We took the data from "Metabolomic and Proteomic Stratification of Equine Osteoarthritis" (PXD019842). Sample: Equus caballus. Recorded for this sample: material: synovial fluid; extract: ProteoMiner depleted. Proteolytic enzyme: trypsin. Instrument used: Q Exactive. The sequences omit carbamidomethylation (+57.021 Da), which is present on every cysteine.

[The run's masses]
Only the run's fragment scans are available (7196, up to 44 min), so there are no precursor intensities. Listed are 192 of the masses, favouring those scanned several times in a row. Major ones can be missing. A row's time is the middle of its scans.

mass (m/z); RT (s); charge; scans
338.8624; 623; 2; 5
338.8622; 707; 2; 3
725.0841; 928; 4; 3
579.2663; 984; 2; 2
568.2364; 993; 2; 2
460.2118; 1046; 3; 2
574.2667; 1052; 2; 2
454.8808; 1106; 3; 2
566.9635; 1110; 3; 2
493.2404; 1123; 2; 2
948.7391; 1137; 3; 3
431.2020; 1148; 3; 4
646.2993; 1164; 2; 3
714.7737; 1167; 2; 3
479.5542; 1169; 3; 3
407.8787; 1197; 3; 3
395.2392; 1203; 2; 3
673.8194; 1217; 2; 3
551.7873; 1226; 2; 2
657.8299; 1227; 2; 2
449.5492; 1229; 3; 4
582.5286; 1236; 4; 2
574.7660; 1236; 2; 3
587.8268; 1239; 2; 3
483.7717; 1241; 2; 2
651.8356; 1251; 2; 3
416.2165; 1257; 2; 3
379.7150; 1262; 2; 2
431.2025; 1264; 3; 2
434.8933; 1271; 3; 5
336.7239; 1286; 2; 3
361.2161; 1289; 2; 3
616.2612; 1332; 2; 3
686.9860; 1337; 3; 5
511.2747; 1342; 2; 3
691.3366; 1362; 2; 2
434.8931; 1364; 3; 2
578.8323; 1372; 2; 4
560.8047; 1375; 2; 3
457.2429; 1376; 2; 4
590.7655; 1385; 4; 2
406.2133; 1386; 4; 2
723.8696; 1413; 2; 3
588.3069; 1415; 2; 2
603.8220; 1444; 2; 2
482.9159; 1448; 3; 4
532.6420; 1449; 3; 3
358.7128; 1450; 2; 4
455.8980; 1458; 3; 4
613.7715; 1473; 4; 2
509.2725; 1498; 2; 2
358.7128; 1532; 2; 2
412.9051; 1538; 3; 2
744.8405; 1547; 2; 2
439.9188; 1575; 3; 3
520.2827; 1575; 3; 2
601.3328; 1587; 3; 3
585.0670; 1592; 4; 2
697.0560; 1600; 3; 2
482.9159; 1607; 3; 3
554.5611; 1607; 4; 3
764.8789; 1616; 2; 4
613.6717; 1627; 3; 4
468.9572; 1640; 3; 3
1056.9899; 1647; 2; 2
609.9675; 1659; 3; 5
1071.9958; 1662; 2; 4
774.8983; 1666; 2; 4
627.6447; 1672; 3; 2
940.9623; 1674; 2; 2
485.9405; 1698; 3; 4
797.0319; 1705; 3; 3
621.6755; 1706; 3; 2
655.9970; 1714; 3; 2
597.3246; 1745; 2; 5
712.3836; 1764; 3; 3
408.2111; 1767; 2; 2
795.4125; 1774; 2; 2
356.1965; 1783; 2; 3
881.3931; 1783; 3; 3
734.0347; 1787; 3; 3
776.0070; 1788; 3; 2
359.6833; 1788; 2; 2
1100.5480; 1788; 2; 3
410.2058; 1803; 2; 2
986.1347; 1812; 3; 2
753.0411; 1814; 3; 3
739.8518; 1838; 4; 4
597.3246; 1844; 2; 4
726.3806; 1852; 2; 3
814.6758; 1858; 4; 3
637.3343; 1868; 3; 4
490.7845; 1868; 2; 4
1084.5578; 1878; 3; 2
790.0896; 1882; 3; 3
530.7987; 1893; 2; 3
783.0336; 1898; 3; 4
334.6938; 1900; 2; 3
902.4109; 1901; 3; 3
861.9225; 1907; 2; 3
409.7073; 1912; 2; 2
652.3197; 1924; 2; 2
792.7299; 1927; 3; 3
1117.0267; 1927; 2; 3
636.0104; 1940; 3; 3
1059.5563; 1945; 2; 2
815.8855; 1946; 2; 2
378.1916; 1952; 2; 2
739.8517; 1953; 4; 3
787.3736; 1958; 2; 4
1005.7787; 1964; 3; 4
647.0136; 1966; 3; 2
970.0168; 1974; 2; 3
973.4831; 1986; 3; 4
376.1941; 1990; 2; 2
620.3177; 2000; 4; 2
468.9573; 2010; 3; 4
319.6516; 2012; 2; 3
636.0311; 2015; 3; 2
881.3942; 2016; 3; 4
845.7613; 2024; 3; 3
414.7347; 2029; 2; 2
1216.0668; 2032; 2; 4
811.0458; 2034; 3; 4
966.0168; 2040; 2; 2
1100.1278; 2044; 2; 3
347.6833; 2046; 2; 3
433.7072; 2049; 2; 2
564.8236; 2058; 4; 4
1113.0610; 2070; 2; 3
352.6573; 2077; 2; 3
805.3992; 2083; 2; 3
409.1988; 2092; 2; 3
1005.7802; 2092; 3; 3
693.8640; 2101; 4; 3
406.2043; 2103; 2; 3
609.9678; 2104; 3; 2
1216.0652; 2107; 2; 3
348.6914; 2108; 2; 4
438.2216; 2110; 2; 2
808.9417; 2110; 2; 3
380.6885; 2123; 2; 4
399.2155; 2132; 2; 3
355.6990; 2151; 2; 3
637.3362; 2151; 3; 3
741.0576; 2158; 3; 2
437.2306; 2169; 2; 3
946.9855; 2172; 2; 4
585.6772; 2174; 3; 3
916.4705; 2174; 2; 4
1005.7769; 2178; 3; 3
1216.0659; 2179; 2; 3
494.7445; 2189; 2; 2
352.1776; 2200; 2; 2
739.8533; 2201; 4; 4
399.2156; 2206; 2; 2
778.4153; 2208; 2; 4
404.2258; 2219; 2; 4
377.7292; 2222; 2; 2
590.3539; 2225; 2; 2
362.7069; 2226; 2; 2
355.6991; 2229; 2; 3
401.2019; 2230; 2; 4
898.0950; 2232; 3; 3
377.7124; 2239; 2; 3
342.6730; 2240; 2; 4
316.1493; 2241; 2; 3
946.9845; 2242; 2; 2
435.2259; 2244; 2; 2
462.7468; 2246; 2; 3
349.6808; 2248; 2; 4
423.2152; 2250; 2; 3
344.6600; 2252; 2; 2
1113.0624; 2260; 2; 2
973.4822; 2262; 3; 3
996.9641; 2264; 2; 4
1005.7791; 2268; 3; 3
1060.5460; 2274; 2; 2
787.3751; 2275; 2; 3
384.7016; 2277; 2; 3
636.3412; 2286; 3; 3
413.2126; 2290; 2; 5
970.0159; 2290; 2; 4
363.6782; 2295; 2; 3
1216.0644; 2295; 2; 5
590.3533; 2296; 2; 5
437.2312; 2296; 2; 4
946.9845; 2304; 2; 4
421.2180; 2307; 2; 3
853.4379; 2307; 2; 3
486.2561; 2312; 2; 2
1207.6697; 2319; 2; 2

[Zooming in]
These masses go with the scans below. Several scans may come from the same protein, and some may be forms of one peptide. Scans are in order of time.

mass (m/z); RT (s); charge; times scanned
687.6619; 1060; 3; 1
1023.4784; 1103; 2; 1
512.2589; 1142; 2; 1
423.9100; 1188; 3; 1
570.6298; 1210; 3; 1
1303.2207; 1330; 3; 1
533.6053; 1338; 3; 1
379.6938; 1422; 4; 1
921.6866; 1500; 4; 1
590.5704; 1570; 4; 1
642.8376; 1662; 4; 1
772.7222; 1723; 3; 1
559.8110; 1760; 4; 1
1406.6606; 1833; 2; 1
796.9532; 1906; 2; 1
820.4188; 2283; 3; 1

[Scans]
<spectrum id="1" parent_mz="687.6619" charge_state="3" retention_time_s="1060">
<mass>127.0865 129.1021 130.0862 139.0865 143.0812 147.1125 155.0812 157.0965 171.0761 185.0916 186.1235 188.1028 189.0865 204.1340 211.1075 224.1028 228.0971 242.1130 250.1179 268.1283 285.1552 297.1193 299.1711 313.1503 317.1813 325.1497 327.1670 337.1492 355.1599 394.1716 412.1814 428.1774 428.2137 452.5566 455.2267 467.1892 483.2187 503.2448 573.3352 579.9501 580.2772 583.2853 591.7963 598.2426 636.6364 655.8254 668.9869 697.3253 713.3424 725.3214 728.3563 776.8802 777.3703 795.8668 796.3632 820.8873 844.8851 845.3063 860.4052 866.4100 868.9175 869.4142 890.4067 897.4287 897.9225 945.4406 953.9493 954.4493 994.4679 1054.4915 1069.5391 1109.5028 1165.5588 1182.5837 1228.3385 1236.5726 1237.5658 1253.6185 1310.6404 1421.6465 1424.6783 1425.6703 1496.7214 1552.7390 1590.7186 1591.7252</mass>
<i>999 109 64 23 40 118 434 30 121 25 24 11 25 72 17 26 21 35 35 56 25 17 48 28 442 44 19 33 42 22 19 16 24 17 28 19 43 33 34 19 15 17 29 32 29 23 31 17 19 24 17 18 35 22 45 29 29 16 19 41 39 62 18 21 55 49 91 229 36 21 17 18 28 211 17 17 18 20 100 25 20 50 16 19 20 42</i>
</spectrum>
Rank 1: GPP(+15.99)GPSGANGAP(+15.99)GQRGPAGEP(+15.99)GK
Match probability: 0.75
Close rivals: another sequence or form (prob. 0.25)
Fragment assignments: a2 = 127.09, y1-H2O = 129.10, y1-NH3 = 130.09, P(+15.99)G-CO internal = 143.08, y1 = 147.11, b2 = 155.08, PS-CO internal = 157.10, P(+15.99)G internal = 171.08, PS internal = 185.09, y2-H2O = 186.12, y2 = 204.13, PP(+15.99) internal = 211.11, GPS-H2O internal = 224.10, GPS internal = 242.11, b3-H2O = 250.12, b3 = 268.13, y3-H2O = 299.17, PSGA internal = 313.15, y3 = 317.18, b4 = 325.15, y7-H2O++ = 327.17, P(+15.99)GPS internal = 355.16, P(+15.99)GPSG internal = 412.18, y4-H2O = 428.21, P(+15.99)GPSGA internal = 483.22, y5 = 503.24, y12-NH3++ = 583.29, y12++ = 591.80, y14++ = 655.83, y8 = 728.36, y17++ = 776.88, y19-NH3++ = 860.41, y19++ = 868.92, y19++ iso1 = 869.41, y20++ = 897.43, y21-NH3++ = 945.44, y21++ = 953.95, y11 = 1069.54, y12-NH3 = 1165.56, y12 = 1182.58, y13 = 1253.62, y14 = 1310.64, y15 = 1424.68, y17 = 1552.74

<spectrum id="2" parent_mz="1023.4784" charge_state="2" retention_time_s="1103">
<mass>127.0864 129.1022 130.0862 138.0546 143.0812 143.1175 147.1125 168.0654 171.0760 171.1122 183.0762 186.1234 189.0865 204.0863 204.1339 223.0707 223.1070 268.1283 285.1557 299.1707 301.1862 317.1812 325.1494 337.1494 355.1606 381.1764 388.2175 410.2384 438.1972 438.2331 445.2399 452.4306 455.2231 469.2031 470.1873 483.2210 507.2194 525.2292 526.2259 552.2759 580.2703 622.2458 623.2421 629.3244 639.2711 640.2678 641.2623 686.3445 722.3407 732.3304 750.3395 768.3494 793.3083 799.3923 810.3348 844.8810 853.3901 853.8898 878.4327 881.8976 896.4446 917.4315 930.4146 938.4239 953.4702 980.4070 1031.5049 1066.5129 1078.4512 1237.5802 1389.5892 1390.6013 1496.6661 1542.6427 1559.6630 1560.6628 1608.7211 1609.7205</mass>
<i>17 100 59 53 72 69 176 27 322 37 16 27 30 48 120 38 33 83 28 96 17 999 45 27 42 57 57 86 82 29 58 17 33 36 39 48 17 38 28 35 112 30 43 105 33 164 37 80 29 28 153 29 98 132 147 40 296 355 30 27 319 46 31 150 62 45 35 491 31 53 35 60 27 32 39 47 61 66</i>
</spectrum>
Rank 1: GLP(+15.99)GPP(+15.99)GSNGNP(+15.99)GPP(+15.99)GPSGAP(+15.99)GK
Match probability: 0.75
Close rivals: another sequence or form (prob. 0.25)
Fragment assignments: y1-H2O = 129.10, y1-NH3 = 130.09, P(+15.99)G-CO internal = 143.08, a2 = 143.12, y1 = 147.11, P(+15.99)G internal = 171.08, b2 = 171.11, y2-H2O = 186.12, y2 = 204.13, P(+15.99)GP internal = 268.13, y3-H2O = 299.17, y3 = 317.18, GPP(+15.99)G internal = 325.15, PP(+15.99)GS internal = 355.16, P(+15.99)GPP(+15.99) internal = 381.18, y4 = 388.22, a5 = 410.24, P(+15.99)GPP(+15.99)G internal = 438.20, b5 = 438.23, y5 = 445.24, PP(+15.99)GSN internal = 469.20, P(+15.99)GPSGA internal = 483.22, P(+15.99)GPP(+15.99)GS internal = 525.23, PP(+15.99)GSNG internal = 526.23, y7 = 629.32, y8 = 686.34, y9 = 799.39, y19-NH3++ = 844.88, y19++ = 853.39, y19++ iso1 = 853.89, y10-H2O = 878.43, y20++ = 881.90, y10 = 896.44, y21++ = 938.42, y11 = 953.47, y12 = 1066.51, y14 = 1237.58, b17-H2O = 1496.67, y18 = 1608.72, y18 iso1 = 1609.72

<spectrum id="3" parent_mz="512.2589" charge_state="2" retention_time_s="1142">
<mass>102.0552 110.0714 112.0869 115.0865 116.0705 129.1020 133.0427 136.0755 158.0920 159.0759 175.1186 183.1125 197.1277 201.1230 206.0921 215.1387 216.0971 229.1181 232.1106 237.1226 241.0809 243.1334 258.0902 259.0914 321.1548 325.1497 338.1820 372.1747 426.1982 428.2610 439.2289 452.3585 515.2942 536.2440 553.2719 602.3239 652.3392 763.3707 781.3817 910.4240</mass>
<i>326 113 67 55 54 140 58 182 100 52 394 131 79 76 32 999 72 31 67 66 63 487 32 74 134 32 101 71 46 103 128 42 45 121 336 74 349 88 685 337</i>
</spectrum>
Rank 1: LEEVNTYR
Match probability: 0.99
Close rivals: none found
Fragment assignments: imm E = 102.06, imm R-NH3 = 112.09, imm Y = 136.08, y1-NH3 = 158.09, y1 = 175.12, EV-CO internal = 201.12, a2 = 215.14, NT internal = 216.10, EV internal = 229.12, EE-H2O internal = 241.08, b2 = 243.13, EE internal = 259.09, y2-NH3 = 321.15, y2 = 338.18, b3 = 372.17, y3 = 439.23, y4-NH3 = 536.24, y4 = 553.27, y5 = 652.34, y6-H2O = 763.37, y6 = 781.38, y7 = 910.42

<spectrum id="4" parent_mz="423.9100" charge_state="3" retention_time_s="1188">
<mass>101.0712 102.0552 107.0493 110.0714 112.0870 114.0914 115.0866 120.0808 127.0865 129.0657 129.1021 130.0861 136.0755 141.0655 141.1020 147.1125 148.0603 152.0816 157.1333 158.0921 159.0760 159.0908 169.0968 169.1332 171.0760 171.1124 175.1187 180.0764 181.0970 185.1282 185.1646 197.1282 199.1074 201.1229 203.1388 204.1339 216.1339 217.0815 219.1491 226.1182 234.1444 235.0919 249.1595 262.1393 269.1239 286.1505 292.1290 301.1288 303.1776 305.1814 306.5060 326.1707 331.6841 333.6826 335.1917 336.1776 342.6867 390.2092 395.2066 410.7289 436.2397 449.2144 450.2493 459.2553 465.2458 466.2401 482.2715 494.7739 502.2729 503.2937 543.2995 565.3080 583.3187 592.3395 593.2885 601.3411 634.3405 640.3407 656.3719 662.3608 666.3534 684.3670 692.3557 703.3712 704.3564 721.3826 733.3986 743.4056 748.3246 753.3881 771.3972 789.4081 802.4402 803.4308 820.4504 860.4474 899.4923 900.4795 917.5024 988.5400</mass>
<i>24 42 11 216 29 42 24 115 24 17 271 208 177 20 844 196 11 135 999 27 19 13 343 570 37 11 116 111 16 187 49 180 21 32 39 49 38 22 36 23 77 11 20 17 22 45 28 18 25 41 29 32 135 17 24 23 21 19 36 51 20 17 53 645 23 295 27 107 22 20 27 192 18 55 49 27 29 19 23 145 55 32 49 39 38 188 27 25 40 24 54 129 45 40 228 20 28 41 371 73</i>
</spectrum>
Rank 1: ALPAPVERTTSK
Match probability: 0.99
Close rivals: none found
Fragment assignments: imm E = 102.06, imm R-NH3 = 112.09, y1-H2O = 129.10, y1-NH3 = 130.09, PA-CO internal = 141.10, y1 = 147.11, a2 = 157.13, PA internal = 169.10, PV-CO internal = 169.13, b2 = 185.13, PV internal = 197.13, y2-H2O = 216.13, y2 = 234.14, ER internal = 286.15, PVE internal = 326.17, y3 = 335.19, y7++ = 410.73, y4 = 436.24, y8-H2O++ = 450.25, y8++ = 459.26, PVER internal = 482.27, y9++ = 494.77, y10++ = 543.30, PVERT internal = 583.32, y5 = 592.34, PVERTT internal = 684.37, y6-H2O = 703.37, y6-NH3 = 704.36, y6 = 721.38, y7-H2O = 802.44, y7-NH3 = 803.43, y7 = 820.45, y8-H2O = 899.49, y8-NH3 = 900.48, y8 = 917.50, y9 = 988.54

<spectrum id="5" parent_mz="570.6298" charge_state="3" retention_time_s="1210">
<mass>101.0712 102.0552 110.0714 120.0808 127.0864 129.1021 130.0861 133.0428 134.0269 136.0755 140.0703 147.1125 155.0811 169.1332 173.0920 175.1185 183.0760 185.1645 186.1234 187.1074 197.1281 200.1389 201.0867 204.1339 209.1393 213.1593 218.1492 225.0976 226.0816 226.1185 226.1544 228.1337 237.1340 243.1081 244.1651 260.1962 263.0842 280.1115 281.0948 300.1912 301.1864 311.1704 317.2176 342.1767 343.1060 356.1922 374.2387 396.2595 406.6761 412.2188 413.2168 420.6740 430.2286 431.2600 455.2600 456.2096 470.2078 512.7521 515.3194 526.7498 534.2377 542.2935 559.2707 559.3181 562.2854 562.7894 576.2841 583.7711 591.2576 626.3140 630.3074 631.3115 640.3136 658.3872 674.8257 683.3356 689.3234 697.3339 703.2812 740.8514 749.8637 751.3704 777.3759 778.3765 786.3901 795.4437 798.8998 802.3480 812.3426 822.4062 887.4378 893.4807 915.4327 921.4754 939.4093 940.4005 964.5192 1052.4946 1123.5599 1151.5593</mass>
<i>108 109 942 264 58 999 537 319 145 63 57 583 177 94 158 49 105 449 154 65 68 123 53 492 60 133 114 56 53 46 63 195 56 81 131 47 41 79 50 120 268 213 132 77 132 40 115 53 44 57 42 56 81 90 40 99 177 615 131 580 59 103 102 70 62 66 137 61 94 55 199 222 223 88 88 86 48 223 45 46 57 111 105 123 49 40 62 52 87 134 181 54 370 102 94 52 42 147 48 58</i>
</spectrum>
Rank 1: IVQRECEHVQNLGK
Match probability: 0.99
Close rivals: none found
Fragment assignments: imm Q = 101.07, imm E = 102.06, imm H = 110.07, y1-H2O = 129.10, y1-NH3 = 130.09, imm C(cam) = 133.04, y1 = 147.11, a2 = 185.16, y2-H2O = 186.12, y2-NH3 = 187.11, VQ-CO internal = 200.14, y2 = 204.13, HV-CO internal = 209.14, b2 = 213.16, VQ internal = 228.13, HV internal = 237.13, QN internal = 243.11, y3-NH3 = 300.19, y3 = 317.22, VQN internal = 342.18, QNL internal = 356.19, QNLG internal = 413.22, y4 = 431.26, VQNL internal = 455.26, b8++ = 526.75, y5-NH3 = 542.29, y5 = 559.32, b9++ = 576.28, b10-H2O++ = 631.31, b10++ = 640.31, y6 = 658.39, b11++ = 697.33, y12-NH3++ = 740.85, b6 = 786.39, y7 = 795.44, y13++ = 798.90, a7 = 887.44, b7 = 915.43, b8 = 1052.49, a9 = 1123.56, b9 = 1151.56
Probable co-eluting peptide: EACFAEEGPK, 2+, precursor 569.25. Ions: b2 = 201.09, y2 = 244.17, y3 = 301.19, y4 = 430.23, y5 = 559.27, y6 = 630.31, y7 = 777.38

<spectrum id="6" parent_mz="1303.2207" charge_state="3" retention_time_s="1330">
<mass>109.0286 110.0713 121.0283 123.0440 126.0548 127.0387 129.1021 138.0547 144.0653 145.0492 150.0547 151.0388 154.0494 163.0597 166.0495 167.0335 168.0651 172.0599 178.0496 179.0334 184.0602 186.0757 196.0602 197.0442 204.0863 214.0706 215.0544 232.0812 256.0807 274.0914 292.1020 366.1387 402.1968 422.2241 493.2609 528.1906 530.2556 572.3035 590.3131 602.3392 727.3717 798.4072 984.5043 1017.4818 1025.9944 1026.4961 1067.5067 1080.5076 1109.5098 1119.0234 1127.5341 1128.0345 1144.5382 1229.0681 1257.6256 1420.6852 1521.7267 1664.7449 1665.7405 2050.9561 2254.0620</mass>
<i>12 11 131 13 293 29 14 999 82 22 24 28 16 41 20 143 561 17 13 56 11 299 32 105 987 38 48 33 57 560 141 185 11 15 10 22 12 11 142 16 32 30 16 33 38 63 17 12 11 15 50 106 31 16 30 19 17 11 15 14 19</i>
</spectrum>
Rank 1: SSLNQTYICSVAHPASSTK with an N-glycan of about 1857 Da, composition not settled
Match probability: 0.90
Close rivals: none found
Fragment assignments: imm H = 110.07, y1-H2O = 129.10, HexNAc fragment = 138.05, HexNAc fragment = 144.07, HexNAc-2H2O = 168.07, HexNAc-H2O = 186.08, HexNAc = 204.09, NeuAc-H2O = 274.09, NeuAc = 292.10, HexHexNAc = 366.14, b4 = 402.20, y4 = 422.22, y5 = 493.26, Hex2HexNAc = 528.19, b5 = 530.26, y6-H2O = 572.30, y6 = 590.31, y7 = 727.37, y8 = 798.41, y10 = 984.50, Y0++ = 1025.99, Y0++ iso1 = 1026.50, y11 = 1144.54, Y2++ = 1229.07, y12 = 1257.63, y13 = 1420.69, y14 = 1521.73, Y1 = 2254.06

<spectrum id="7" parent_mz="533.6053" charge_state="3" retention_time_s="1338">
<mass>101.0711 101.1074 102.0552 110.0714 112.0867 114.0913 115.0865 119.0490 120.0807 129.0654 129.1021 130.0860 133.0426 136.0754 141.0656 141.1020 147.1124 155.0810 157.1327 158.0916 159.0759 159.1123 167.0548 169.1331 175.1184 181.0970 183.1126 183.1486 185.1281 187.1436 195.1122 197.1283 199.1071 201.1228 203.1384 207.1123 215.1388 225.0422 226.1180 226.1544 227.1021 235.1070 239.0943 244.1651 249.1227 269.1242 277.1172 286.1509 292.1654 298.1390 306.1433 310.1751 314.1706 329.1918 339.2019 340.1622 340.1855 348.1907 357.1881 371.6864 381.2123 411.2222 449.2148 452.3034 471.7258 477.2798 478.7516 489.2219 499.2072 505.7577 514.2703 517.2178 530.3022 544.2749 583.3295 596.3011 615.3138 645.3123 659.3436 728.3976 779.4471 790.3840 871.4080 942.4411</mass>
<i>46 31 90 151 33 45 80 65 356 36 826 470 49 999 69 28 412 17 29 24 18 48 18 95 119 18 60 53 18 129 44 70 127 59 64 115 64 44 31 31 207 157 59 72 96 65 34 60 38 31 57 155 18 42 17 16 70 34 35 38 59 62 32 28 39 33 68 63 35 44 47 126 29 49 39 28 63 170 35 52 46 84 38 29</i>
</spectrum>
Rank 1: ERACKPEIAYAYK
Match probability: 0.99
Close rivals: none found
Fragment assignments: imm K = 101.11, a1 = 102.06, imm R-NH3 = 112.09, y1-H2O = 129.10, y1-NH3 = 130.09, imm C(cam) = 133.04, imm Y = 136.08, y1 = 147.11, b2-NH3 = 269.12, b2 = 286.15, y2-H2O = 292.17, AYA internal = 306.14, y2 = 310.18, EIA internal = 314.17, a3 = 329.19, b3-NH3 = 340.16, PEI internal = 340.19, IAY internal = 348.19, b3 = 357.19, b6++ = 371.69, y3 = 381.21, PEIA internal = 411.22, a4 = 489.22, b4-H2O = 499.21, b4 = 517.22, y4 = 544.27, y5 = 615.31, b5 = 645.31, y6 = 728.40, b7 = 871.41

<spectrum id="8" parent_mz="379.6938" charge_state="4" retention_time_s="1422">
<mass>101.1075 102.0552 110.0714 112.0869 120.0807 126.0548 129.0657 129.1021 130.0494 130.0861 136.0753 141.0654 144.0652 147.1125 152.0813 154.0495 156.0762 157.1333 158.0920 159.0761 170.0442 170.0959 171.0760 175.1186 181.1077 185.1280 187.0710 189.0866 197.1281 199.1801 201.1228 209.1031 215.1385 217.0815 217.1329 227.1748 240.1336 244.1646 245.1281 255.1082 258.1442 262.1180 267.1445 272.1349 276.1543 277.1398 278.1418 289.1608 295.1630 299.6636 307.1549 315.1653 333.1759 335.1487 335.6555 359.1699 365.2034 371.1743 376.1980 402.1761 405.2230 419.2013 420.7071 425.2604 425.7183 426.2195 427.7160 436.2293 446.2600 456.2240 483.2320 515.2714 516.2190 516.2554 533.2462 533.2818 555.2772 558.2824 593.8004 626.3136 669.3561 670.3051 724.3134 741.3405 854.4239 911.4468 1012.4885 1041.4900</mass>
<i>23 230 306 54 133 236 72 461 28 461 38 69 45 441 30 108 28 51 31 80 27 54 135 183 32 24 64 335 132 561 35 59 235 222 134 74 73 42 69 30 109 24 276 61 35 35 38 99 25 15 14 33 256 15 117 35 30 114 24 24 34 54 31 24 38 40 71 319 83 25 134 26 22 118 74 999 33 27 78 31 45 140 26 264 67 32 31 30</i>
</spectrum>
Rank 1: no confident match

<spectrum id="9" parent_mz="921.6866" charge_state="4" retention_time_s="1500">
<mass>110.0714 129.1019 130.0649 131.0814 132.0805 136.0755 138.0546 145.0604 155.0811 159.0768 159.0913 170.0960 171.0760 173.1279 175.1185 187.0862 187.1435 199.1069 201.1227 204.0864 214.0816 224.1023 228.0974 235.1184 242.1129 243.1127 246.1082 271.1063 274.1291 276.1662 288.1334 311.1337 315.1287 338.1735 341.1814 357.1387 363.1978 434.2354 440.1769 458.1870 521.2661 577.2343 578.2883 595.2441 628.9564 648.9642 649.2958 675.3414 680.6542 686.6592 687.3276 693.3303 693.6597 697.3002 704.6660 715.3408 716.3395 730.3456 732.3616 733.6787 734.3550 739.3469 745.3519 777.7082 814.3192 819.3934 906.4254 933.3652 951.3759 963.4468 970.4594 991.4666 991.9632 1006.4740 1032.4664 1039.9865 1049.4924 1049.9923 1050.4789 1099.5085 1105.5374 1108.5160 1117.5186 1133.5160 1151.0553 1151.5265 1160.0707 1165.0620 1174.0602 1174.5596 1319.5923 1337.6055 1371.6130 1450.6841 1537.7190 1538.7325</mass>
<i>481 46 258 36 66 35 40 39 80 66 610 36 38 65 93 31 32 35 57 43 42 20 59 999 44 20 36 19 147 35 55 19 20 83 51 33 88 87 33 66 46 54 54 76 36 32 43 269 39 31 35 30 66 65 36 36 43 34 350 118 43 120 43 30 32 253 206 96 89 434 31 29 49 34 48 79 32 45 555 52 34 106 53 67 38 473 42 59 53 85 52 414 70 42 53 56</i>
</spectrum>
Rank 1: HPGSSEPGSDGPRKPGSSGTLSASIWTSGSSGPGSASTR
Match probability: 0.99
Close rivals: none found
Fragment assignments: imm H = 110.07, GT-CO internal = 131.08, GS internal = 145.06, PG internal = 155.08, GT internal = 159.08, imm W = 159.09, LS-CO internal = 173.13, y1 = 175.12, LS internal = 201.12, PGS-H2O internal = 224.10, SGT-H2O internal = 228.10, b2 = 235.12, PGS internal = 242.11, SGT internal = 246.11, b3-H2O = 274.13, y2 = 276.17, WT internal = 288.13, y7++ = 338.17, PGSD internal = 357.14, y3 = 363.20, y4 = 434.24, PGSSE internal = 458.19, y5 = 521.27, b6-H2O = 577.23, y6 = 578.29, b6 = 595.24, y7 = 675.34, y8-NH3 = 715.34, b23+++ = 716.34, y8 = 732.36, b24+++ = 745.35, y9 = 819.39, y10 = 906.43, b10-H2O = 933.37, b10 = 951.38, y11 = 963.45, y12-H2O = 1032.47, y12 = 1050.48, y24++ = 1099.51, b24-H2O++ = 1108.52, b24++ = 1117.52, y13-H2O = 1133.52, y13 = 1151.53, b25-H2O++ = 1165.06, b25++ = 1174.06, b25++ iso1 = 1174.56, y14-H2O = 1319.59, y14 = 1337.61, y15 = 1450.68, y16 = 1537.72, y16 iso1 = 1538.73

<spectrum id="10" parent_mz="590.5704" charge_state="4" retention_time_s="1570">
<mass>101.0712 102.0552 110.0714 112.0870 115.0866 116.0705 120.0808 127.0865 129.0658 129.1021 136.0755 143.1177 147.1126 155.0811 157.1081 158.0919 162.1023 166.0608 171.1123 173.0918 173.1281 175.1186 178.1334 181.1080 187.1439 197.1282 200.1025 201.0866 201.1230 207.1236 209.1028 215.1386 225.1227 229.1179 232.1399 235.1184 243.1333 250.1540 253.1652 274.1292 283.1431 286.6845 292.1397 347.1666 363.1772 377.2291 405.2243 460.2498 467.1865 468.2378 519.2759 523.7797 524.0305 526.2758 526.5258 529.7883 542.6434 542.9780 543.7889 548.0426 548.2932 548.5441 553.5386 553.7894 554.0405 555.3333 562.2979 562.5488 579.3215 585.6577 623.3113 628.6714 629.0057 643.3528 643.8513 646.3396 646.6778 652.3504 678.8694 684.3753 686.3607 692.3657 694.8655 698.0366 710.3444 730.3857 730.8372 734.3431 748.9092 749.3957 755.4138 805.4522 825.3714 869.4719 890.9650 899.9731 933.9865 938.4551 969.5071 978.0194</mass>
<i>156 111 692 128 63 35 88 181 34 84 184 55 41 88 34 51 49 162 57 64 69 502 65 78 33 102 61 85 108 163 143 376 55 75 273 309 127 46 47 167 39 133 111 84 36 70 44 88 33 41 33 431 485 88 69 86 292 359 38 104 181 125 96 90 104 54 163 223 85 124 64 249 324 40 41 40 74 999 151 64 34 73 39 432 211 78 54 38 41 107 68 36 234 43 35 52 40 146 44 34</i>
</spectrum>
Rank 1: LGPHAEELRAQVSAQAEQLRR
Match probability: 0.99
Close rivals: none found
Fragment assignments: imm Q = 101.07, imm E = 102.06, imm H = 110.07, imm R-NH3 = 112.09, a2 = 143.12, y1-H2O = 157.11, y1-NH3 = 158.09, b2 = 171.11, y1 = 175.12, b3-H2O = 250.15, y4++ = 286.68, GPH internal = 292.14, GPHA internal = 363.18, a4 = 377.23, b4 = 405.22, HAEE internal = 467.19, y18++++ = 523.78, y18++++ iso1 = 524.03, y9++ = 529.79, y14+++ = 542.64, y14+++ iso1 = 542.98, y19++++ = 548.04, y19++++ iso1 = 548.29, y19++++ iso2 = 548.54, y4-NH3 = 555.33, y20++++ = 562.30, y20++++ iso1 = 562.55, y10++ = 579.32, y15+++ = 585.66, y16+++ = 628.67, y16+++ iso1 = 629.01, y11++ = 643.35, y11++ iso1 = 643.85, y17+++ = 652.35, y12++ = 678.87, y5-NH3 = 684.38, b13++ = 694.87, y18+++ = 698.04, b14++ = 730.39, b7 = 734.34, y20+++ = 749.40, y6-NH3 = 755.41, y15-NH3++ = 869.47, y16-NH3++ = 933.99, y17-NH3++ = 969.51, y17++ = 978.02
Probable co-eluting peptide: ELLDSYIDGR, 2+, precursor 590.80. Ions: y2 = 232.14, b2 = 243.13, y3 = 347.17, y4 = 460.25, y5 = 623.31, y6 = 710.34, y7 = 825.37, y8 = 938.46

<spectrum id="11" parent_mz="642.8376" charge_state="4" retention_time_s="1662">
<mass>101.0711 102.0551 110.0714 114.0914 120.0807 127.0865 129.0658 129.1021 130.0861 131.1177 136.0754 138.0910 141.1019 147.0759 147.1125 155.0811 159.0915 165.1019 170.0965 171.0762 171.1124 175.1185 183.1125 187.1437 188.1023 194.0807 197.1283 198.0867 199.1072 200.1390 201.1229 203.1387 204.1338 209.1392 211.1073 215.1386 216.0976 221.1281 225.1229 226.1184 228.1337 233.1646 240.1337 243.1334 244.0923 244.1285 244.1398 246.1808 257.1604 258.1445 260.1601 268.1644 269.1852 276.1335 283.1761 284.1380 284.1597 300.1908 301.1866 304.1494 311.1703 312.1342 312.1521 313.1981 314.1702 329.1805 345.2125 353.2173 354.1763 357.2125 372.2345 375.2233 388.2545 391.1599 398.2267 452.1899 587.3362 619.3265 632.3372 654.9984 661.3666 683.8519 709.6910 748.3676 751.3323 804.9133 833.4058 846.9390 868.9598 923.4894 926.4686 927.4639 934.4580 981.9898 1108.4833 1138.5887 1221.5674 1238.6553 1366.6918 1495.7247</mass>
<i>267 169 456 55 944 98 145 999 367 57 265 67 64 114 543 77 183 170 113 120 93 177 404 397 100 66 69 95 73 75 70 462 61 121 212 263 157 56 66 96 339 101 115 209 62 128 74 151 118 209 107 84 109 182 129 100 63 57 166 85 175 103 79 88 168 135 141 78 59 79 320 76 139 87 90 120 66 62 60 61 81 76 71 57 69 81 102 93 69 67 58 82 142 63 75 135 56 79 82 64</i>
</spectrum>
Rank 1: LNTLFQDKLEEVNTYRTDLQK
Match probability: 0.99
Close rivals: none found
Fragment assignments: imm Q = 101.07, imm E = 102.06, imm F = 120.08, y1-H2O = 129.10, y1-NH3 = 130.09, imm Y = 136.08, y2++ = 138.09, y1 = 147.11, a2 = 200.14, b2-NH3 = 211.11, b2 = 228.13, y2-H2O = 257.16, y2-NH3 = 258.14, a3 = 301.19, b3-H2O = 311.17, b3-NH3 = 312.15, b3 = 329.18, DKL internal = 357.21, y3 = 388.25, FQD internal = 391.16, y10++ = 619.33, y11++ = 683.85, y17+++ = 709.69, y12++ = 748.37, y13++ = 804.91, y14++ = 868.96, y7 = 923.49, y15++ = 926.47, y16-NH3++ = 981.99, y9 = 1138.59, y11 = 1366.69, y12 = 1495.72

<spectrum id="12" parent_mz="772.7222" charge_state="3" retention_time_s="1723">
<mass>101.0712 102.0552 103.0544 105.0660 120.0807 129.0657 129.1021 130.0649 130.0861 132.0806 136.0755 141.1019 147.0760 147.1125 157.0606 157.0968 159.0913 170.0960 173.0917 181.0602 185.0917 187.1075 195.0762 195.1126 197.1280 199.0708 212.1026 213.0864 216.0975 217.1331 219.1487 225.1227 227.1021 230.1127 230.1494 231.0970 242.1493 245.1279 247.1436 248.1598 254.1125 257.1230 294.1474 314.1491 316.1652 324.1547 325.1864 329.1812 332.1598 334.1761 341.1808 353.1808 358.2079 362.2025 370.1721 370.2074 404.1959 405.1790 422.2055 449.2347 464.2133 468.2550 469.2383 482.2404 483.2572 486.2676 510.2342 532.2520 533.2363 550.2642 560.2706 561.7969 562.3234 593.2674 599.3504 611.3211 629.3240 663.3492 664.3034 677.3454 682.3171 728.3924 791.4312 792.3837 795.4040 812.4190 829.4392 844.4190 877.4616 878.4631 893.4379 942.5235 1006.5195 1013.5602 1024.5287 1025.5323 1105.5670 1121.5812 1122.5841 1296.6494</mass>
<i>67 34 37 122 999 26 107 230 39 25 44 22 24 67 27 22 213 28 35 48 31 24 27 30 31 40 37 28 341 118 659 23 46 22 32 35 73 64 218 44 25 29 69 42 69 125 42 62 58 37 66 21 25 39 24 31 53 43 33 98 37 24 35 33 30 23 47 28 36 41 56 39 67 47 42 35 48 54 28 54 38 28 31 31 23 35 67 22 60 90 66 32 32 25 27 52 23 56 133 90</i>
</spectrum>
Rank 1: SQLQTAPPEWTALTEIQQM(+15.99)K
Match probability: 0.99
Close rivals: none found
Fragment assignments: imm Q = 101.07, imm E = 102.06, y1-H2O = 129.10, y1-NH3 = 130.09, y1 = 147.11, imm W = 159.09, b2-NH3 = 199.07, b2 = 216.10, y2-CH4SO = 230.15, y2 = 294.15, b3 = 329.18, y3-CH4SO = 358.21, y3-H2O = 404.20, y3-NH3 = 405.18, y3 = 422.21, y4-CH4SO = 486.27, y4-H2O = 532.25, y4-NH3 = 533.24, y4 = 550.26, y5-CH4SO = 599.35, b6 = 629.32, y5 = 663.35, y6-CH4SO = 728.39, y6 = 792.38, y14-CH4SO++ = 812.42, y7-CH4SO = 829.44, y14++ = 844.42, y7 = 893.44, y8-CH4SO = 942.52, y8 = 1006.52, y9-CH4SO = 1013.56
Probable co-eluting peptide: FVSSPFSLDLSNTK, 2+, precursor 771.40. Ions: b2 = 247.14, y2 = 248.16, b3 = 334.18, y3 = 362.20, y4 = 449.23, y6 = 677.35, y8 = 877.46, y9 = 1024.53, y10 = 1121.58

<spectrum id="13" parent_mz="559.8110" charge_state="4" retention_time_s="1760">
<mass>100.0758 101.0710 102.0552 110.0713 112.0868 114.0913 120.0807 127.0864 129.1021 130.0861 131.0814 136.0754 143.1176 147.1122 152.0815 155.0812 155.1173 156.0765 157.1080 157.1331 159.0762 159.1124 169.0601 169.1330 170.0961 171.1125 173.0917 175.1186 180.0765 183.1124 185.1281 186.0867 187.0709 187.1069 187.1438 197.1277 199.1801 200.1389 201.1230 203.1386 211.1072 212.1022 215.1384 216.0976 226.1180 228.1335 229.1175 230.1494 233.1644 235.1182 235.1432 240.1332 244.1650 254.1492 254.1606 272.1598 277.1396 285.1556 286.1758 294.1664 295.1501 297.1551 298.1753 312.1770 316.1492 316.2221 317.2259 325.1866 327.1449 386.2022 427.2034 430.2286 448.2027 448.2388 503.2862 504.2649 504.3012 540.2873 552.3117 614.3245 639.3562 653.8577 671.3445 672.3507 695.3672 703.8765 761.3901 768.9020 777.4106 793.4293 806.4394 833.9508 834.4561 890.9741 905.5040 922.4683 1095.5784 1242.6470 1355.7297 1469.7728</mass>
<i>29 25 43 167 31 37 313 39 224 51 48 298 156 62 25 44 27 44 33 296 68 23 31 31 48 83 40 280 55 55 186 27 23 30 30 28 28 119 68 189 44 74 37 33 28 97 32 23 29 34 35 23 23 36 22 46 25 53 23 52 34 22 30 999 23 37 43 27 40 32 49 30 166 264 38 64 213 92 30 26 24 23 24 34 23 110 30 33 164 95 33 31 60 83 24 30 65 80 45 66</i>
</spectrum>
Rank 1: LATGINLFTNRLEGPVLDHR
Match probability: 0.99
Close rivals: none found
Fragment assignments: imm E = 102.06, imm H = 110.07, imm R-NH3 = 112.09, imm F = 120.08, GP-CO internal = 127.09, TG-CO internal = 131.08, GI-CO internal = 143.12, GP internal = 155.08, y1-H2O = 157.11, a2 = 157.13, TG internal = 159.08, EG-H2O internal = 169.06, PV-CO internal = 169.13, GI internal = 171.11, AT internal = 173.09, y1 = 175.12, b2 = 185.13, EG internal = 187.07, PV internal = 197.13, IN-CO internal = 200.14, LD-CO internal = 201.12, TN internal = 216.10, IN internal = 228.13, LD internal = 229.12, GPV internal = 254.15, TGI internal = 272.16, GIN internal = 285.16, b3 = 286.18, y2-H2O = 294.17, y2-NH3 = 295.15, y2 = 312.18, b4-H2O = 325.19, TGIN internal = 386.20, y3 = 427.20, y4 = 540.29, b6-H2O = 552.31, y5 = 639.36, y12-NH3++ = 695.37, y12++ = 703.88, y13-NH3++ = 768.90, y13++ = 777.41, y7 = 793.43, y14++ = 833.95, y14++ iso1 = 834.46, y15++ = 890.97, b17++ = 905.50, y8 = 922.47

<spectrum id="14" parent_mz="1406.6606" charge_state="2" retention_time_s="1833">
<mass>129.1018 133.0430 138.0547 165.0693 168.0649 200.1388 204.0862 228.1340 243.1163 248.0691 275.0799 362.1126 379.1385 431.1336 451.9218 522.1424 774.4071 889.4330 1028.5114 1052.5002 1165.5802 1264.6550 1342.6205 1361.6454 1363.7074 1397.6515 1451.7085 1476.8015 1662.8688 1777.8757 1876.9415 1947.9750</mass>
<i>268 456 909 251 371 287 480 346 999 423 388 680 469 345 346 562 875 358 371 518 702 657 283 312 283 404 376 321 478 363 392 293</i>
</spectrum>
Rank 1: CSNCLETAVDGELVVLYDVNREEK
Match probability: 0.99
Close rivals: none found
Fragment assignments: y1-H2O = 129.10, a1 = 133.04, b2 = 248.07, NC internal = 275.08, b3 = 362.11, b4 = 522.14, y6 = 774.41, y7 = 889.43, y8 = 1052.50, y9 = 1165.58, y10 = 1264.66, y11 = 1363.71, precursor-H2O++ = 1397.65, y12 = 1476.80, y14 = 1662.87, y15 = 1777.88, y16 = 1876.94, y17 = 1947.98

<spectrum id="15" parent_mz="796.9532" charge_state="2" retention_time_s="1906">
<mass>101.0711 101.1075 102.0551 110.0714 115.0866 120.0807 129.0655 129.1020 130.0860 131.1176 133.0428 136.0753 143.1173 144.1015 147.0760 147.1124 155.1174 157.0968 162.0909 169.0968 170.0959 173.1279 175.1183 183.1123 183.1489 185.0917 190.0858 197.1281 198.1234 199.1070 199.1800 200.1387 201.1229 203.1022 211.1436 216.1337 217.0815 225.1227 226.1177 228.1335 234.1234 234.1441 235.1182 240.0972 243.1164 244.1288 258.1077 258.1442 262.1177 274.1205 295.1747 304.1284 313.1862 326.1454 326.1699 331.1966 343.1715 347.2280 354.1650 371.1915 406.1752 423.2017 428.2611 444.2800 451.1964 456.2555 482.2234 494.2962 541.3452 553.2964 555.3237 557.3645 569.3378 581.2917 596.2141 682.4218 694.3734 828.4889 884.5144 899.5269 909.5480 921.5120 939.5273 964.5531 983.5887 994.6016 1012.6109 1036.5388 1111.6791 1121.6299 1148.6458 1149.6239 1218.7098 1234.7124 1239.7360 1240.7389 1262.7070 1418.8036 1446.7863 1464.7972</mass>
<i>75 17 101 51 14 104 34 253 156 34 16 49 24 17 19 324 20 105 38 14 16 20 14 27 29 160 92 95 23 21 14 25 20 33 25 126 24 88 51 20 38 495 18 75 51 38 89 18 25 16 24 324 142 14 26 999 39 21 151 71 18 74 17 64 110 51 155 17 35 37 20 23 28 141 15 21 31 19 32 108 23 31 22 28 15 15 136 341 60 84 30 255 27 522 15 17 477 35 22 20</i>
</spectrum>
Rank 1: (-17.03)-QLEQVIARDLLPSK
Match probability: 0.99
Close rivals: none found
Fragment assignments: imm Q = 101.07, imm K = 101.11, imm E = 102.06, y1-H2O = 129.10, y1-NH3 = 130.09, y1 = 147.11, PS-CO internal = 157.10, LP-CO internal = 183.15, PS internal = 185.09, a2 = 197.13, QV-CO internal = 200.14, LP internal = 211.14, y2-H2O = 216.13, b2 = 225.12, QV internal = 228.13, y2 = 234.14, EQ-H2O internal = 240.10, EQ internal = 258.11, y3-H2O = 313.19, a3 = 326.17, y3 = 331.20, ARD internal = 343.17, b3 = 354.17, LEQ internal = 371.19, y4 = 444.28, IARD internal = 456.26, b4 = 482.22, a5 = 553.30, y5 = 557.36, b5 = 581.29, b6 = 694.37, y7 = 828.49, y8 = 899.53, b8 = 921.51, y9-H2O = 994.60, y9 = 1012.61, b9 = 1036.54, y10 = 1111.68, a10 = 1121.63, b10 = 1149.62, a11 = 1234.71, y11 = 1239.74, y11 iso1 = 1240.74, b11 = 1262.71, a13 = 1418.80, b13 = 1446.79

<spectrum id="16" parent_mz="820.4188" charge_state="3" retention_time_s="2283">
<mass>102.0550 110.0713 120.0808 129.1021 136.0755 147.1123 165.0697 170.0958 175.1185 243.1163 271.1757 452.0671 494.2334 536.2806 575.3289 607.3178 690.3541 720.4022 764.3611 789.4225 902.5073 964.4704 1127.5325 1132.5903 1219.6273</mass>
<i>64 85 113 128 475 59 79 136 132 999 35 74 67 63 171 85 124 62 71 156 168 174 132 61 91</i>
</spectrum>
Rank 1: IGDHLALEDYLSTELVDTWLR
Match probability: 0.99
Close rivals: none found
Fragment assignments: imm E = 102.06, imm H = 110.07, imm Y = 136.08, y1 = 175.12, y2-NH3 = 271.18, b5 = 536.28, y4 = 575.33, b6 = 607.32, y5 = 690.35, b7 = 720.40, y6 = 789.42, y7 = 902.51, b9 = 964.47, b10 = 1127.53, y9 = 1132.59, y10 = 1219.63

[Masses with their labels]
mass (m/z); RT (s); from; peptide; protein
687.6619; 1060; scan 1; GPP(+15.99)GPSGANGAP(+15.99)GQRGPAGEP(+15.99)GK (uncertain); COL3A1, if the peptide is right
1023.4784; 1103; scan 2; GLP(+15.99)GPP(+15.99)GSNGNP(+15.99)GPP(+15.99)GPSGAP(+15.99)GK (uncertain); COL3A1, if the peptide is right
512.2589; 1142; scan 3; LEEVNTYR; APOA4
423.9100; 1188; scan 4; ALPAPVERTTSK; IGHM
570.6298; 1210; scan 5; IVQRECEHVQNLGK; AFM
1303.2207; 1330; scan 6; SSLNQTYICSVAHPASSTK plus an N-glycan near 1857 Da; its composition is open; IGHM
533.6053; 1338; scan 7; ERACKPEIAYAYK; Complement C5 (A0A9L0RMF3)
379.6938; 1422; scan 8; no label; -
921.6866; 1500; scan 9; HPGSSEPGSDGPRKPGSSGTLSASIWTSGSSGPGSASTR; FGA
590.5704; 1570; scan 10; LGPHAEELRAQVSAQAEQLRR; APOA4
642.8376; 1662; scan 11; LNTLFQDKLEEVNTYRTDLQK; APOA4
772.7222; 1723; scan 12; SQLQTAPPEWTALTEIQQM(+15.99)K; FGA
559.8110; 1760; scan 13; LATGINLFTNRLEGPVLDHR; C8B
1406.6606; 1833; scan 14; CSNCLETAVDGELVVLYDVNREEK; ITIH2
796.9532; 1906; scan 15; (-17.03)-QLEQVIARDLLPSK; FGA
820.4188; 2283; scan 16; IGDHLALEDYLSTELVDTWLR; SERPINA10

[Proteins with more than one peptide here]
- Scans 3, 10 and 11: 3 peptides of Apolipoprotein A-IV (APOA4, A0A5F5PEE6). These scans cover residues 58-78 and 135-155 of its 381 residues.
- Scans 4 and 6: 2 peptides of Immunoglobulin heavy constant mu (IGHM, H9GZQ9). These scans cover residues 203-221 and 334-345 of its 525 residues.
- Scans 9, 12 and 15: 3 peptides of Fibrinogen alpha chain (FGA, A0A3Q2HTG2). These scans cover residues 200-213, 236-255 and 412-450 of its 733 residues.